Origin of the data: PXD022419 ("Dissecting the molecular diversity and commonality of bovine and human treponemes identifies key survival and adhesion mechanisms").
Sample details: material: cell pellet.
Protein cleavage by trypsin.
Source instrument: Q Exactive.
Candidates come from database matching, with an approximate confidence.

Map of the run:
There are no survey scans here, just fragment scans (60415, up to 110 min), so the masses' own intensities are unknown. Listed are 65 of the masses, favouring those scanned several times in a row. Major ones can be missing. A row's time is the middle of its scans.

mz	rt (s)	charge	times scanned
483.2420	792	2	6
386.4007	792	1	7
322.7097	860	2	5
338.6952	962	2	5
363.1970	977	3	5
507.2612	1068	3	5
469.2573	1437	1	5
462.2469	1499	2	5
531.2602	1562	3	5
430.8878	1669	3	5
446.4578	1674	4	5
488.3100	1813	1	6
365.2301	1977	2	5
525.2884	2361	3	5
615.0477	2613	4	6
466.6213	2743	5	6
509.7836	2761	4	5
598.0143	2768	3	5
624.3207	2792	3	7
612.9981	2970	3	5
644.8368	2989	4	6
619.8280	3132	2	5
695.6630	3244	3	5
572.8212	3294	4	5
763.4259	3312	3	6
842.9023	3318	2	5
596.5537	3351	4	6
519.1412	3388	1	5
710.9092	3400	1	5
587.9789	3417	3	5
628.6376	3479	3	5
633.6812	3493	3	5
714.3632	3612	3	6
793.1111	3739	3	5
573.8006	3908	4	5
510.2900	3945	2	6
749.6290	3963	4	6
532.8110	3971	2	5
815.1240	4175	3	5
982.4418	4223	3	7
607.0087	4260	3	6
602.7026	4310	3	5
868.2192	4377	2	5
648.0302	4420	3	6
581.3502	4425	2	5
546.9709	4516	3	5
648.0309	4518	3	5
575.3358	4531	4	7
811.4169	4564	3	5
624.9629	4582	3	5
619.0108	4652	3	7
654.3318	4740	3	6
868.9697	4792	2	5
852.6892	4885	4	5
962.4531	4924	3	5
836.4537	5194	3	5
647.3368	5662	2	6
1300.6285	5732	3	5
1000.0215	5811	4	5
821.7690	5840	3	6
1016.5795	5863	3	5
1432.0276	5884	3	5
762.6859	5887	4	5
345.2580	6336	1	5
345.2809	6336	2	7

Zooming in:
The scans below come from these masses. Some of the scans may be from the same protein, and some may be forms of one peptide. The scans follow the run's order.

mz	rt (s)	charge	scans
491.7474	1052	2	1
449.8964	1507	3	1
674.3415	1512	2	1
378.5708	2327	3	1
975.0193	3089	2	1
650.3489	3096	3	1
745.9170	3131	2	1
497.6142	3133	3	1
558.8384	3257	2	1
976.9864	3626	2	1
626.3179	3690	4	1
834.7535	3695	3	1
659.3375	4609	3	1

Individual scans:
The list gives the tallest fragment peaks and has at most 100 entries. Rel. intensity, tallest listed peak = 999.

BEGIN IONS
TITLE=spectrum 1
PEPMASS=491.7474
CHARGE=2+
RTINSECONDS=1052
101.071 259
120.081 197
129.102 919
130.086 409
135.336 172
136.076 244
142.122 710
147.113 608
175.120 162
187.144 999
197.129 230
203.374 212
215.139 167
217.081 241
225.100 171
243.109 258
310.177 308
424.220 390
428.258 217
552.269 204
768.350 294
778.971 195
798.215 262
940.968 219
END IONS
Ion assignments: 101.071 imm. Q, 129.102 y_1-H2O, 130.086 y_1-NH3, 136.076 imm. Y, 147.113 y_1, 187.144 a_2, 197.129 b_2-H2O, 215.139 b_2, 217.081 int(SE), 243.109 int(QN), 310.177 y_2, 424.220 y_3, 768.350 y_6
Proposed sequence: ITSEQNYK - near certain, 99%
Protein: Lipoprotein (FUT82_09020, A0A0B7GX95, Treponema phagedenis)

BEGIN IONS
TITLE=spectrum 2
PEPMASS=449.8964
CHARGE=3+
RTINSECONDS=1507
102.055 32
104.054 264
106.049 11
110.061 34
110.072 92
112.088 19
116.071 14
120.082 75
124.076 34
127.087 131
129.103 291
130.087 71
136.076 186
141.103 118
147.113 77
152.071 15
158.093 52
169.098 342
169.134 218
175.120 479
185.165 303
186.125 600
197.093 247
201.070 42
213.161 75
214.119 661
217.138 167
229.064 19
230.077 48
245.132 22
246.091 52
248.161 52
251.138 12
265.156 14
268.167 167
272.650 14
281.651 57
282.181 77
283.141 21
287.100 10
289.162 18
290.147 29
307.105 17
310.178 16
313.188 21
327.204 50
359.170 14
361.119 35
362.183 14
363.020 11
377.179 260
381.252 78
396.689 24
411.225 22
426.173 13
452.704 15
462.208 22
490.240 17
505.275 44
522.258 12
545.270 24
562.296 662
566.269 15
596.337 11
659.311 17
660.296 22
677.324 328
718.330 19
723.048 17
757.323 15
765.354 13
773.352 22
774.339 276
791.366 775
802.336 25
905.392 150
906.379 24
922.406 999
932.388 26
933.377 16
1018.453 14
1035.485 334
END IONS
Ion assignments: 104.054 imm. M, 112.088 imm. R-NH3, 158.093 y_1-NH3, 175.120 y_1, 185.165 int(VI-CO), 186.125 a_2, 197.093 b_2-NH3, 213.161 int(VI), 214.119 b_2, 217.138 int(IM-CO), 230.077 int(ND), 245.132 int(IM), 246.091 int(MN), 272.650 y_5-H2O^2, 281.651 y_5^2, 287.100 int(NDG), 290.147 y_2, 313.188 b_3, 327.204 int(NVI), 359.170 y_3-H2O, 361.119 int(MND), 377.179 y_3, 452.704 y_8-H2O^2, 505.275 y_4, 545.270 y_5-NH3, 562.296 y_5, 659.311 y_6-H2O, 660.296 y_6-NH3, 677.324 y_6, 773.352 y_7-H2O, 774.339 y_7-NH3, 791.366 y_7, 922.406 y_8, 1035.485 y_9
Proposed sequence: VNVIMNDGKSDR - near certain, 99%
Protein: Lipoprotein (FUT82_09020, A0A0B7GX95, Treponema phagedenis)

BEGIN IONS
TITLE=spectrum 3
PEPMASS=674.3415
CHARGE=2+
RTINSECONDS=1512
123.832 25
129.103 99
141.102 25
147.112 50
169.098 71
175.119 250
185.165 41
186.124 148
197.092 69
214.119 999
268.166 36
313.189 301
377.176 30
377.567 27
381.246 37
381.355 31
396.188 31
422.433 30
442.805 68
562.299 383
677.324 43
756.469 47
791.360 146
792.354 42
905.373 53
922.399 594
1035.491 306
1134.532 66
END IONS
Same neutral mass as scan 2, at another charge and at about the same time. Shared peaks include scan 2's b_3, y_1, y_3, y_5, y_6, y_7, y_8 and y_9.
Ion assignments: 175.119 y_1, 186.124 a_2, 197.092 b_2-NH3, 214.119 b_2, 313.189 b_3, 377.176 y_3, 396.188 y_7^2, 562.299 y_5, 677.324 y_6, 791.360 y_7, 905.373 y_8-NH3, 922.399 y_8, 1035.491 y_9
Proposed sequence: VNVIMNDGKSDR - near certain, 99%
Protein: Lipoprotein (FUT82_09020, A0A0B7GX95, Treponema phagedenis)

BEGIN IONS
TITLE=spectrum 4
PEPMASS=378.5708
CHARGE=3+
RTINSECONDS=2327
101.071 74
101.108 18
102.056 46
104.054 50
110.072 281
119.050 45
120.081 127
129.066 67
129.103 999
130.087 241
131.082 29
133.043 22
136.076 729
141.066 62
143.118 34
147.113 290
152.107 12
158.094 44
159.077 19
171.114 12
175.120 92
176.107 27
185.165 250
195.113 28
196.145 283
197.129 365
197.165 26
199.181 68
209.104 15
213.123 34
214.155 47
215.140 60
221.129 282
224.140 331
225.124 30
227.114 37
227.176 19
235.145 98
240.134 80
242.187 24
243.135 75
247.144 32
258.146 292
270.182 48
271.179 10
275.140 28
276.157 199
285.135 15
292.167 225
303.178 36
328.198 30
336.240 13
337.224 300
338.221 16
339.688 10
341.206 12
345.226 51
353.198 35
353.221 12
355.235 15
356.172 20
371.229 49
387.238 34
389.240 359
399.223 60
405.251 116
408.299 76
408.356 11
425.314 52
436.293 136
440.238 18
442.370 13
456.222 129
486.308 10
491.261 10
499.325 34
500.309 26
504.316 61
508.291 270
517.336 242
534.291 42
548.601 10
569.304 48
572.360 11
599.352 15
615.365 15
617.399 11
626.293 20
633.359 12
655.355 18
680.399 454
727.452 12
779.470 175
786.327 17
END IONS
Ion assignments: 101.071 a_1, 101.108 imm. K, 102.056 imm. E, 129.103 y_1-H2O, 130.087 y_1-NH3, 136.076 imm. Y, 147.113 y_1, 199.181 int(LL-CO), 214.155 a_2, 215.140 int(IE-CO), 224.140 b_2-H2O, 225.124 b_2-NH3, 227.176 int(LL), 242.187 int(KI), 243.135 int(IE), 258.146 y_2-H2O, 276.157 y_2, 292.167 int(YK), 337.224 b_3-H2O, 355.235 b_3, 371.229 y_3-H2O, 389.240 y_3, 405.251 int(YKI), 436.293 b_4-H2O, 499.325 y_4-H2O, 500.309 y_4-NH3, 504.316 int(LVYK), 517.336 y_4, 534.291 int(YKIE), 599.352 b_5-H2O, 680.399 y_5, 727.452 b_6-H2O, 779.470 y_6
Proposed sequence: QLLVYKIEK - near certain, 99%
Protein: Lipoprotein (FUT82_09020, A0A0B7GX95, Treponema phagedenis)

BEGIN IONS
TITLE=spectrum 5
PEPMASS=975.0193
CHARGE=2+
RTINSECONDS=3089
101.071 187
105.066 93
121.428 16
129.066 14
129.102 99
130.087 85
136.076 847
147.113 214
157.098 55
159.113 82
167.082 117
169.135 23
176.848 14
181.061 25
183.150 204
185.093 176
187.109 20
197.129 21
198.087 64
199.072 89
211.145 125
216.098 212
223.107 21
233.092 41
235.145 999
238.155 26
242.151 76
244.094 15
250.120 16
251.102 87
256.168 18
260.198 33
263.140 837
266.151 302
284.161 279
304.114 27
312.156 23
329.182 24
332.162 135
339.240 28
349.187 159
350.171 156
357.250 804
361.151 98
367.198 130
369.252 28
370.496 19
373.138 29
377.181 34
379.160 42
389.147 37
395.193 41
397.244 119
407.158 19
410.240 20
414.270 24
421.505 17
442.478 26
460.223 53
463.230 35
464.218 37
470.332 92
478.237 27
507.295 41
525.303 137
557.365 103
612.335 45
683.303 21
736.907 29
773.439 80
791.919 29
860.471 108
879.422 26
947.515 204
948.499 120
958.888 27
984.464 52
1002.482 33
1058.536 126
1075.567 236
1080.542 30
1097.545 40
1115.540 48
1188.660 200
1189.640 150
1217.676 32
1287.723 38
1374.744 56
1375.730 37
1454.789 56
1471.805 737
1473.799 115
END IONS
Ion assignments: 101.071 imm. Q, 129.102 y_1-H2O, 130.087 y_1-NH3, 136.076 imm. Y, 147.113 y_1, 157.098 int(PS-CO), 159.113 int(SV-CO), 167.082 int(PS-H2O), 183.150 int(LP-CO), 185.093 int(PS), 187.109 int(SV), 198.087 int(SQ-H2O), 211.145 int(LP), 216.098 int(SQ), 223.107 int(YS-CO), 233.092 int(YS-H2O), 235.145 a_2, 242.151 int(LQ), 251.102 int(YS), 260.198 y_2, 263.140 b_2, 266.151 int(PSV-H2O), 284.161 int(PSV), 304.114 int(SSE), 329.182 int(LQS), 332.162 b_3-H2O, 339.240 y_3-H2O, 350.171 b_3, 357.250 y_3, 361.151 int(YSQ-H2O), 379.160 int(YSQ), 397.244 int(PSVL), 460.223 b_4-H2O, 470.332 y_4, 478.237 b_4, 525.303 int(PSVLQ), 557.365 y_5, 612.335 int(PSVLQS), 773.439 y_7, 791.919 y_15-NH3^2, 860.471 y_8, 947.515 y_9, 1058.536 y_10-NH3, 1075.567 y_10, 1188.660 y_11, 1287.723 y_12, 1374.744 y_13, 1454.789 y_14-NH3, 1471.805 y_14
Proposed sequence: VYSQPSVLQSSSESLPIK - near certain, 99%
Protein: Lipoprotein (FUT82_09020, A0A0B7GX95, Treponema phagedenis)

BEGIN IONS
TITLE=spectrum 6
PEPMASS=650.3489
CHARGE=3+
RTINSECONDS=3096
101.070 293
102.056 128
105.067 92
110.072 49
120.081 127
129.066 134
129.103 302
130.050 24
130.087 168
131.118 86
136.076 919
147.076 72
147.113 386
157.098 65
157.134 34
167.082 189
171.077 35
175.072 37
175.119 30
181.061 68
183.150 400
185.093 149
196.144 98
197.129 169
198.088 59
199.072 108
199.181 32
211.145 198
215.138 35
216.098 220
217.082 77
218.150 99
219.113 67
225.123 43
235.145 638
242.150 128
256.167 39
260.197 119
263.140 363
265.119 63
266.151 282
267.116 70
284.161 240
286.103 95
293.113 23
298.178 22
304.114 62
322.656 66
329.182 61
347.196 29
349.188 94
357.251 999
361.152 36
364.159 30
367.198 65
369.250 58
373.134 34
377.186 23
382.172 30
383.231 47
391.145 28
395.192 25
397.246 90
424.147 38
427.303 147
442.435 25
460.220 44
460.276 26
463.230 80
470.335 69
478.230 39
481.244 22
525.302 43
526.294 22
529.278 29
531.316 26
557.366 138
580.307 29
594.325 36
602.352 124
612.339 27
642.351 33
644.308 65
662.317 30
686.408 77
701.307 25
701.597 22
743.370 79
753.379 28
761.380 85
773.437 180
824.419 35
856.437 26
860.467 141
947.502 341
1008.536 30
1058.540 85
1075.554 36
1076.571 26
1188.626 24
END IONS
Same neutral mass as scan 5, at another charge and at about the same time. Shared peaks include scan 5's y_2, y_3, y_4, y_5, y_7, y_8, y_9 and y_10.
Ion assignments: 101.070 imm. Q, 102.056 imm. E, 129.103 y_1-H2O, 130.087 y_1-NH3, 136.076 imm. Y, 147.076 int(SS-CO), 147.113 y_1, 157.098 int(PS-CO), 167.082 int(PS-H2O), 175.072 int(SS), 183.150 int(LP-CO), 185.093 int(PS), 198.088 int(SQ-H2O), 199.072 int(SE-H2O), 211.145 int(LP), 216.098 int(SQ), 217.082 int(SE), 235.145 a_2, 242.150 int(LQ), 260.197 y_2, 263.140 b_2, 266.151 int(PSV-H2O), 284.161 int(PSV), 286.103 int(SSE-H2O), 298.178 int(SLP), 304.114 int(SSE), 329.182 int(LQS), 357.251 y_3, 391.145 int(SSSE), 397.246 int(PSVL), 460.220 b_4-H2O, 470.335 y_4, 478.230 b_4, 525.302 int(PSVLQ), 529.278 y_10-H2O^2, 557.366 y_5, 612.339 int(PSVLQS), 644.308 b_6-H2O, 662.317 b_6, 686.408 y_6, 743.370 b_7-H2O, 761.380 b_7, 773.437 y_7, 860.467 y_8, 947.502 y_9, 1058.540 y_10-NH3, 1075.554 y_10, 1188.626 y_11
Proposed sequence: VYSQPSVLQSSSESLPIK - near certain, 99%
Protein: Lipoprotein (FUT82_09020, A0A0B7GX95, Treponema phagedenis)

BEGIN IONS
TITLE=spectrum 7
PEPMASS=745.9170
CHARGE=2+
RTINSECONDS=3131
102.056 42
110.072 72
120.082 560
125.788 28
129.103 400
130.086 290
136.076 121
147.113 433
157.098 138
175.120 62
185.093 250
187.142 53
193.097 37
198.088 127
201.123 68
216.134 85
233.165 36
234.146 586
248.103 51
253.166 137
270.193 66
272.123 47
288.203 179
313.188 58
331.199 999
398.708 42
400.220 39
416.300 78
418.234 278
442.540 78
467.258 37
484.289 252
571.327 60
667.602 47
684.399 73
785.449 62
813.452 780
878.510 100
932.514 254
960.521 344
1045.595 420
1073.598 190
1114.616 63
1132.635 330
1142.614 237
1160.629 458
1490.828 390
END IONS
Ion assignments: 102.056 imm. E, 120.082 imm. F, 129.103 y_1-H2O, 130.086 y_1-NH3, 147.113 y_1, 157.098 int(SP-CO), 185.093 int(SP), 201.123 int(SI), 216.134 y_2-H2O, 234.146 y_2, 253.166 b_2-NH3, 270.193 b_2, 272.123 int(SPS), 313.188 y_3-H2O, 331.199 y_3, 398.708 b_7-NH3^2, 400.220 y_4-H2O, 418.234 y_4, 467.258 b_4-NH3, 484.289 b_4, 571.327 b_5, 684.399 b_6, 785.449 a_7, 813.452 b_7, 960.521 b_8, 1073.598 b_9, 1132.635 a_10, 1142.614 b_10-H2O, 1160.629 b_10, 1490.828 precursor
Proposed sequence: IRVDSIEFLSPSK - near certain, 99%
Protein: Lipoprotein (FUT82_09020, A0A0B7GX95, Treponema phagedenis)

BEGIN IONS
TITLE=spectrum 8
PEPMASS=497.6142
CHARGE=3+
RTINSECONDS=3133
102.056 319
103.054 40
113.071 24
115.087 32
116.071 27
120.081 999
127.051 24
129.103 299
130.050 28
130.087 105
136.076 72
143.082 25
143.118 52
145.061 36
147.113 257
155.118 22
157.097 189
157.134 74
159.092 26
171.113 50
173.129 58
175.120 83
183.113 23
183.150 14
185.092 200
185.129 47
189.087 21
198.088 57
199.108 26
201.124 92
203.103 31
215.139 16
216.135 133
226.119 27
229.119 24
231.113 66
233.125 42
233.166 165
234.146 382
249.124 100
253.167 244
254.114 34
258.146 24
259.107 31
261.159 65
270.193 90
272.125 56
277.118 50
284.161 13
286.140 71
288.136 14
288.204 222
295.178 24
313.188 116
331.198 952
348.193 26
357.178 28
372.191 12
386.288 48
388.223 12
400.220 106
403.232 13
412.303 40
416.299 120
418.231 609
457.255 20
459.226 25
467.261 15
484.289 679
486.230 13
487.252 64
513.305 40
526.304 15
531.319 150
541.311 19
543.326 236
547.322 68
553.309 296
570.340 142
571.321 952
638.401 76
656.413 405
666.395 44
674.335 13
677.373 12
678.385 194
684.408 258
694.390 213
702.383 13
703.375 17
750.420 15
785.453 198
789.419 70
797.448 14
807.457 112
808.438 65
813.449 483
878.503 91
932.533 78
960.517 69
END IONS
Same neutral mass as scan 7, at another charge and at about the same time. Recurring here: that scan's b_5, b_6, b_7, b_8, y_1, y_2, y_3 and y_4.
Ion assignments: 102.056 imm. E, 120.081 imm. F, 129.103 y_1-H2O, 130.087 y_1-NH3, 147.113 y_1, 157.097 y_3-H2O^2, 173.129 int(SI-CO), 183.113 int(SI-H2O), 185.092 int(SP), 201.124 int(SI), 216.135 y_2-H2O, 233.166 int(FL-CO), 234.146 y_2, 249.124 int(EF-CO), 253.167 b_2-NH3, 254.114 int(SPS-H2O), 259.107 int(EF-H2O), 261.159 int(FL), 270.193 b_2, 272.125 int(SPS), 277.118 int(EF), 313.188 y_3-H2O, 331.198 y_3, 348.193 int(FLS), 400.220 y_4-H2O, 418.231 y_4, 467.261 b_4-NH3, 484.289 b_4, 513.305 y_5-H2O, 531.319 y_5, 543.326 a_5, 553.309 b_5-H2O, 571.321 b_5, 656.413 a_6, 666.395 b_6-H2O, 678.385 y_6, 684.408 b_6, 785.453 a_7, 789.419 y_7-H2O, 813.449 b_7, 960.517 b_8
Proposed sequence: IRVDSIEFLSPSK - near certain, 99%
Protein: Lipoprotein (FUT82_09020, A0A0B7GX95, Treponema phagedenis)

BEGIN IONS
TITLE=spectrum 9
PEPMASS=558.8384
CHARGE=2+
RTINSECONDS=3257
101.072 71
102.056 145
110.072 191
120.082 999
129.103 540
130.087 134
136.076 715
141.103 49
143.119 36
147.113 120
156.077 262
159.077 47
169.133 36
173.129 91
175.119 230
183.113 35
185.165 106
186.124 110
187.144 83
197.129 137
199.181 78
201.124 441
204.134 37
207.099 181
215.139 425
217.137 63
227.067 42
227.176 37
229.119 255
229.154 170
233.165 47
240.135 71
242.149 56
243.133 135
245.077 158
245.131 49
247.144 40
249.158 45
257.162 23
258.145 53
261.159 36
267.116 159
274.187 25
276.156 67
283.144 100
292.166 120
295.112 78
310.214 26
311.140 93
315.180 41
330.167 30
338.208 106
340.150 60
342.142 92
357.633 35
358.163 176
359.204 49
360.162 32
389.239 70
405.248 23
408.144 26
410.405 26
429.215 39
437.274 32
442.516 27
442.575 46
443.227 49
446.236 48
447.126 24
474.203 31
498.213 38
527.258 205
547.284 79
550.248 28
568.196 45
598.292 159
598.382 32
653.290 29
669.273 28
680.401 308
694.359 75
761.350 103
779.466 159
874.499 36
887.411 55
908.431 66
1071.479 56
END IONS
Against scan 4, the neutral mass is about 17.03 Da lighter. Shared peaks include scan 4's y_1, y_2, y_3, y_5 and y_6. Shifted by that mass: scan 4's b_3 to 338.208.
Ion assignments: 101.072 imm. Q, 102.056 imm. E, 129.103 y_1-H2O, 130.087 y_1-NH3, 136.076 imm. Y, 147.113 y_1, 197.129 a_2, 258.145 y_2-H2O, 276.156 y_2, 310.214 a_3, 338.208 b_3, 389.239 y_3, 437.274 b_4, 680.401 y_5, 779.466 y_6
Proposed sequence: [Gln->pyro-Glu]-QLLVYKIEK - near certain, 98%
Protein: Lipoprotein (FUT82_09020, A0A0B7GX95, Treponema phagedenis)
Likely also present: LEDIMYFYAGKGEH/3 at m/z 558.26, with 156.077 y_1, 243.133 b_2, 342.142 y_3, 358.163 b_3, 527.258 y_5, 598.292 y_6, 908.431 y_8

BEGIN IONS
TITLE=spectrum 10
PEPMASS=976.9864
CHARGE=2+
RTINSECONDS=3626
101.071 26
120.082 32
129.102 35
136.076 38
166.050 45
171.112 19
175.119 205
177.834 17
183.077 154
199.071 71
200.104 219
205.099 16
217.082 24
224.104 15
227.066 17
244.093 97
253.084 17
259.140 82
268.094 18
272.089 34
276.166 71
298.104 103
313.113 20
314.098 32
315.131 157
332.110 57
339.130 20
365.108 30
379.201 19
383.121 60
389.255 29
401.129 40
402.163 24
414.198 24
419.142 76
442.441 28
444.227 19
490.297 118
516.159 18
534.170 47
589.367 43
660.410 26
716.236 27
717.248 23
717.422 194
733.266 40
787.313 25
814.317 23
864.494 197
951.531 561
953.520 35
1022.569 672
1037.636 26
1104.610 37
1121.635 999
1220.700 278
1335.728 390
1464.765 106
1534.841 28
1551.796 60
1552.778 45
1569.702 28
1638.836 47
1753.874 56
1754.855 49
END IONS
Ion assignments: 101.071 imm. Q, 120.082 imm. F, 171.112 int(VA), 175.119 y_1, 183.077 b_2-NH3, 199.071 int(SE-H2O), 200.104 b_2, 205.099 int(FG), 217.082 int(SE), 244.093 int(QD), 259.140 y_2-NH3, 276.166 y_2, 298.104 b_3-NH3, 314.098 int(SED-H2O), 315.131 b_3, 332.110 int(SED), 389.255 y_3, 402.163 b_4, 419.142 int(DSSE), 490.297 y_4, 589.367 y_5, 660.410 y_6, 716.236 b_7-NH3, 717.422 y_7, 733.266 b_7, 814.317 b_8-H2O, 864.494 y_8, 951.531 y_9, 1022.569 y_10, 1104.610 y_11-NH3, 1121.635 y_11, 1220.700 y_12, 1335.728 y_13, 1464.765 y_14, 1551.796 y_15, 1638.836 y_16, 1753.874 y_17
Proposed sequence: AQDSSEDVVASFGAVTITR - near certain, 99%
Protein: Lipoprotein (FUT82_09020, A0A0B7GX95, Treponema phagedenis)

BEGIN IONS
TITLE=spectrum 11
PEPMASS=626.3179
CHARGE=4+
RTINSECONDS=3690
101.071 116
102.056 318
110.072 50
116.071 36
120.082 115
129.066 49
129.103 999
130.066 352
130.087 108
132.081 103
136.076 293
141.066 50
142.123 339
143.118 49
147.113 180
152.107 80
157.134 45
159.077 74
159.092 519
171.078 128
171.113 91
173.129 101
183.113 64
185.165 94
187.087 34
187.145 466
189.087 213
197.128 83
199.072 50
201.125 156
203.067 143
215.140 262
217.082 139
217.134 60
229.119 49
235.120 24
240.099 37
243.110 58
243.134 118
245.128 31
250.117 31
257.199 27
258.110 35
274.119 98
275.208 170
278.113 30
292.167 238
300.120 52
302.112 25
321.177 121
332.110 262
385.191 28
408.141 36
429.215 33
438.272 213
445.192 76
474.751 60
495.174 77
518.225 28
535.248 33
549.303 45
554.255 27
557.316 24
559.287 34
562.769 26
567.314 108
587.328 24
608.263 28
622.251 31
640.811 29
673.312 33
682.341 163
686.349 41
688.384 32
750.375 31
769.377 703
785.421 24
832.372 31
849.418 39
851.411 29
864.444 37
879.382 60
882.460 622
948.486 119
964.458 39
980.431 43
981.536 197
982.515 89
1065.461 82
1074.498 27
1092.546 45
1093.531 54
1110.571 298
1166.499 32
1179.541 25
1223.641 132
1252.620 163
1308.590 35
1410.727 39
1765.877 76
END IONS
Ion assignments: 101.071 imm. Q, 102.056 imm. E, 129.103 y_1-H2O, 130.087 y_1-NH3, 136.076 imm. Y, 147.113 y_1, 159.092 imm. W, 171.078 int(TS-H2O), 173.129 int(LS-CO), 183.113 int(LS-H2O), 187.145 a_2, 189.087 int(TS), 197.128 b_2-H2O, 199.072 int(SE-H2O), 201.125 int(LS), 203.067 int(SD), 215.140 b_2, 217.082 int(SE), 229.119 int(EV), 240.099 int(EQ-H2O), 243.110 int(QN), 243.134 int(LE), 250.117 int(NY-CO), 257.199 y_2-H2O, 258.110 int(EQ), 275.208 y_2, 278.113 int(NY), 292.167 int(YK), 332.110 int(SDE), 385.191 y_6^2, 408.141 int(DEY), 429.215 int(EWL), 438.272 y_3, 445.192 int(LSDE), 495.174 int(SDEY), 549.303 y_4-H2O, 567.314 y_4, 673.312 b_6, 682.341 y_5, 769.377 y_6, 864.444 y_7-H2O, 882.460 y_7, 981.536 y_8, 1092.546 y_9-H2O, 1093.531 b_9, 1110.571 y_9, 1223.641 y_10
Proposed sequence: ITSEQNYKEWLEVLSDEYKK - near certain, 99%
Protein: Lipoprotein (FUT82_09020, A0A0B7GX95, Treponema phagedenis)

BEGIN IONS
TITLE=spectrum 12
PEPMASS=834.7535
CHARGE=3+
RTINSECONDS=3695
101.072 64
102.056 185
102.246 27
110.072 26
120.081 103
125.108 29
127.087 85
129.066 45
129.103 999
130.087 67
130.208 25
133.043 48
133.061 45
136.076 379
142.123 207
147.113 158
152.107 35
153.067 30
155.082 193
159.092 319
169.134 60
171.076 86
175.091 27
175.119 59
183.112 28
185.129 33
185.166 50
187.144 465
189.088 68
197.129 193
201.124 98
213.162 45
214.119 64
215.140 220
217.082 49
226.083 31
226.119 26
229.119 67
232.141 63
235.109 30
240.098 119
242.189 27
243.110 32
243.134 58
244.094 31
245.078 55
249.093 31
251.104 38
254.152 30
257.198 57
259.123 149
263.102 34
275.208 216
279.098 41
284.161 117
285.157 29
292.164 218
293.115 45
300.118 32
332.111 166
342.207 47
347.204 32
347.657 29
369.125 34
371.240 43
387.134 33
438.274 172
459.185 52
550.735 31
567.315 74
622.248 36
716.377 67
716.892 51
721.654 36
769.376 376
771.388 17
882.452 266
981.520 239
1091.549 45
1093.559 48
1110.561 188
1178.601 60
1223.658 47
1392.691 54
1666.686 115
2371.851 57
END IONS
Same neutral mass as scan 11, in a different charge state and at about the same time. The peaks in common include scan 11's y_2, y_3, y_4, y_6, y_7, y_8, y_9 and y_10.
Ion assignments: 101.072 imm. Q, 102.056 imm. E, 129.103 y_1-H2O, 130.087 y_1-NH3, 136.076 imm. Y, 147.113 y_1, 159.092 imm. W, 171.076 int(TS-H2O), 183.112 int(LS-H2O), 185.166 int(VL-CO), 187.144 a_2, 189.088 int(TS), 197.129 b_2-H2O, 201.124 int(LS), 213.162 int(VL), 215.140 b_2, 217.082 int(SE), 229.119 int(EV), 243.110 int(QN), 243.134 int(LE), 245.078 int(DE), 257.198 y_2-H2O, 275.208 y_2, 284.161 y_4^2, 292.164 int(YK), 293.115 int(EY), 332.111 int(SDE), 438.274 y_3, 459.185 int(SEQN), 567.315 y_4, 769.376 y_6, 882.452 y_7, 981.520 y_8, 1093.559 y_9-NH3, 1110.561 y_9, 1223.658 y_10, 1392.691 b_11
Proposed sequence: ITSEQNYKEWLEVLSDEYKK - near certain, 99%
Protein: Lipoprotein (FUT82_09020, A0A0B7GX95, Treponema phagedenis)

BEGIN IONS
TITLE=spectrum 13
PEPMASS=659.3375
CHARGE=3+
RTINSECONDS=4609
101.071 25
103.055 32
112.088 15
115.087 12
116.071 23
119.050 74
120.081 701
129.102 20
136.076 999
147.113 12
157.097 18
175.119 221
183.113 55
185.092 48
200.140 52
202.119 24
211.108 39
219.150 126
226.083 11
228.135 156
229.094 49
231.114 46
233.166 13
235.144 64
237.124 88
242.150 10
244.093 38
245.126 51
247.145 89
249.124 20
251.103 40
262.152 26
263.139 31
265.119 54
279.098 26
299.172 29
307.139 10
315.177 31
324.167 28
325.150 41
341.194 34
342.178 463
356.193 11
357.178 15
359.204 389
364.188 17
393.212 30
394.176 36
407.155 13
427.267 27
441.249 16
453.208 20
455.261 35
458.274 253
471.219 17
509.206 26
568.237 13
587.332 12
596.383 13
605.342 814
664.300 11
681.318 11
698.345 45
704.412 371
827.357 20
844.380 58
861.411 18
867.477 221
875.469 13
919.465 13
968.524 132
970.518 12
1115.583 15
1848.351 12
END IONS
Ion assignments: 101.071 imm. Q, 112.088 imm. R-NH3, 120.081 imm. F, 136.076 imm. Y, 157.097 int(PS-CO), 175.119 y_1, 185.092 int(PS), 200.140 a_2, 211.108 b_2-NH3, 219.150 int(VF-CO), 228.135 b_2, 229.094 int(NN), 231.114 int(FT-H2O), 235.144 int(YV-CO), 237.124 int(TY-CO), 242.150 int(LQ), 244.093 int(QD), 245.126 y_2-NH3, 247.145 int(VF), 249.124 int(FT), 251.103 int(DY-CO), 262.152 y_2, 263.139 int(YV), 265.119 int(TY), 279.098 int(DY), 324.167 b_3-H2O, 325.150 b_3-NH3, 341.194 y_3-H2O, 342.178 b_3, 356.193 int(NLQ), 357.178 int(LQD), 359.204 y_3, 364.188 int(TYV), 407.155 int(QDY), 427.267 a_4, 441.249 y_4-NH3, 455.261 b_4, 458.274 y_4, 471.219 int(NLQD), 587.332 y_5-H2O, 605.342 y_5, 681.318 b_6-NH3, 698.345 b_6, 704.412 y_6, 844.380 b_7-NH3, 861.411 b_7, 867.477 y_7, 968.524 y_8, 1115.583 y_9
Proposed sequence: LNNLQDYFTYVFVPSR - near certain, 99%
Protein: Lipoprotein (FUT82_09020, A0A0B7GX95, Treponema phagedenis)

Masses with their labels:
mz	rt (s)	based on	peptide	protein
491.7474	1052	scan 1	ITSEQNYK	Lipoprotein (A0A0B7GX95)
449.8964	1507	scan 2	VNVIMNDGKSDR	Lipoprotein (A0A0B7GX95)
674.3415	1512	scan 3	VNVIMNDGKSDR	Lipoprotein (A0A0B7GX95)
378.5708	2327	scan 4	QLLVYKIEK	Lipoprotein (A0A0B7GX95)
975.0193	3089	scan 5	VYSQPSVLQSSSESLPIK	Lipoprotein (A0A0B7GX95)
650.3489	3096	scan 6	VYSQPSVLQSSSESLPIK	Lipoprotein (A0A0B7GX95)
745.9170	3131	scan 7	IRVDSIEFLSPSK	Lipoprotein (A0A0B7GX95)
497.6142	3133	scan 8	IRVDSIEFLSPSK	Lipoprotein (A0A0B7GX95)
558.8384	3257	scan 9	[Gln->pyro-Glu]-QLLVYKIEK	Lipoprotein (A0A0B7GX95)
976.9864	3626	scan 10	AQDSSEDVVASFGAVTITR	Lipoprotein (A0A0B7GX95)
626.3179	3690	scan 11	ITSEQNYKEWLEVLSDEYKK	Lipoprotein (A0A0B7GX95)
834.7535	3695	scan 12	ITSEQNYKEWLEVLSDEYKK	Lipoprotein (A0A0B7GX95)
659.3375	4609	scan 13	LNNLQDYFTYVFVPSR	Lipoprotein (A0A0B7GX95)

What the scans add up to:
- Scans 1, 2, 3, 4, 5, 6, 7, 8, 9, 10, 11, 12 and 13: 8 peptides of Lipoprotein (FUT82_09020, A0A0B7GX95, Treponema phagedenis). These scans cover residues 55-73, 93-130, 134-149 and 152-185 of its 194 residues.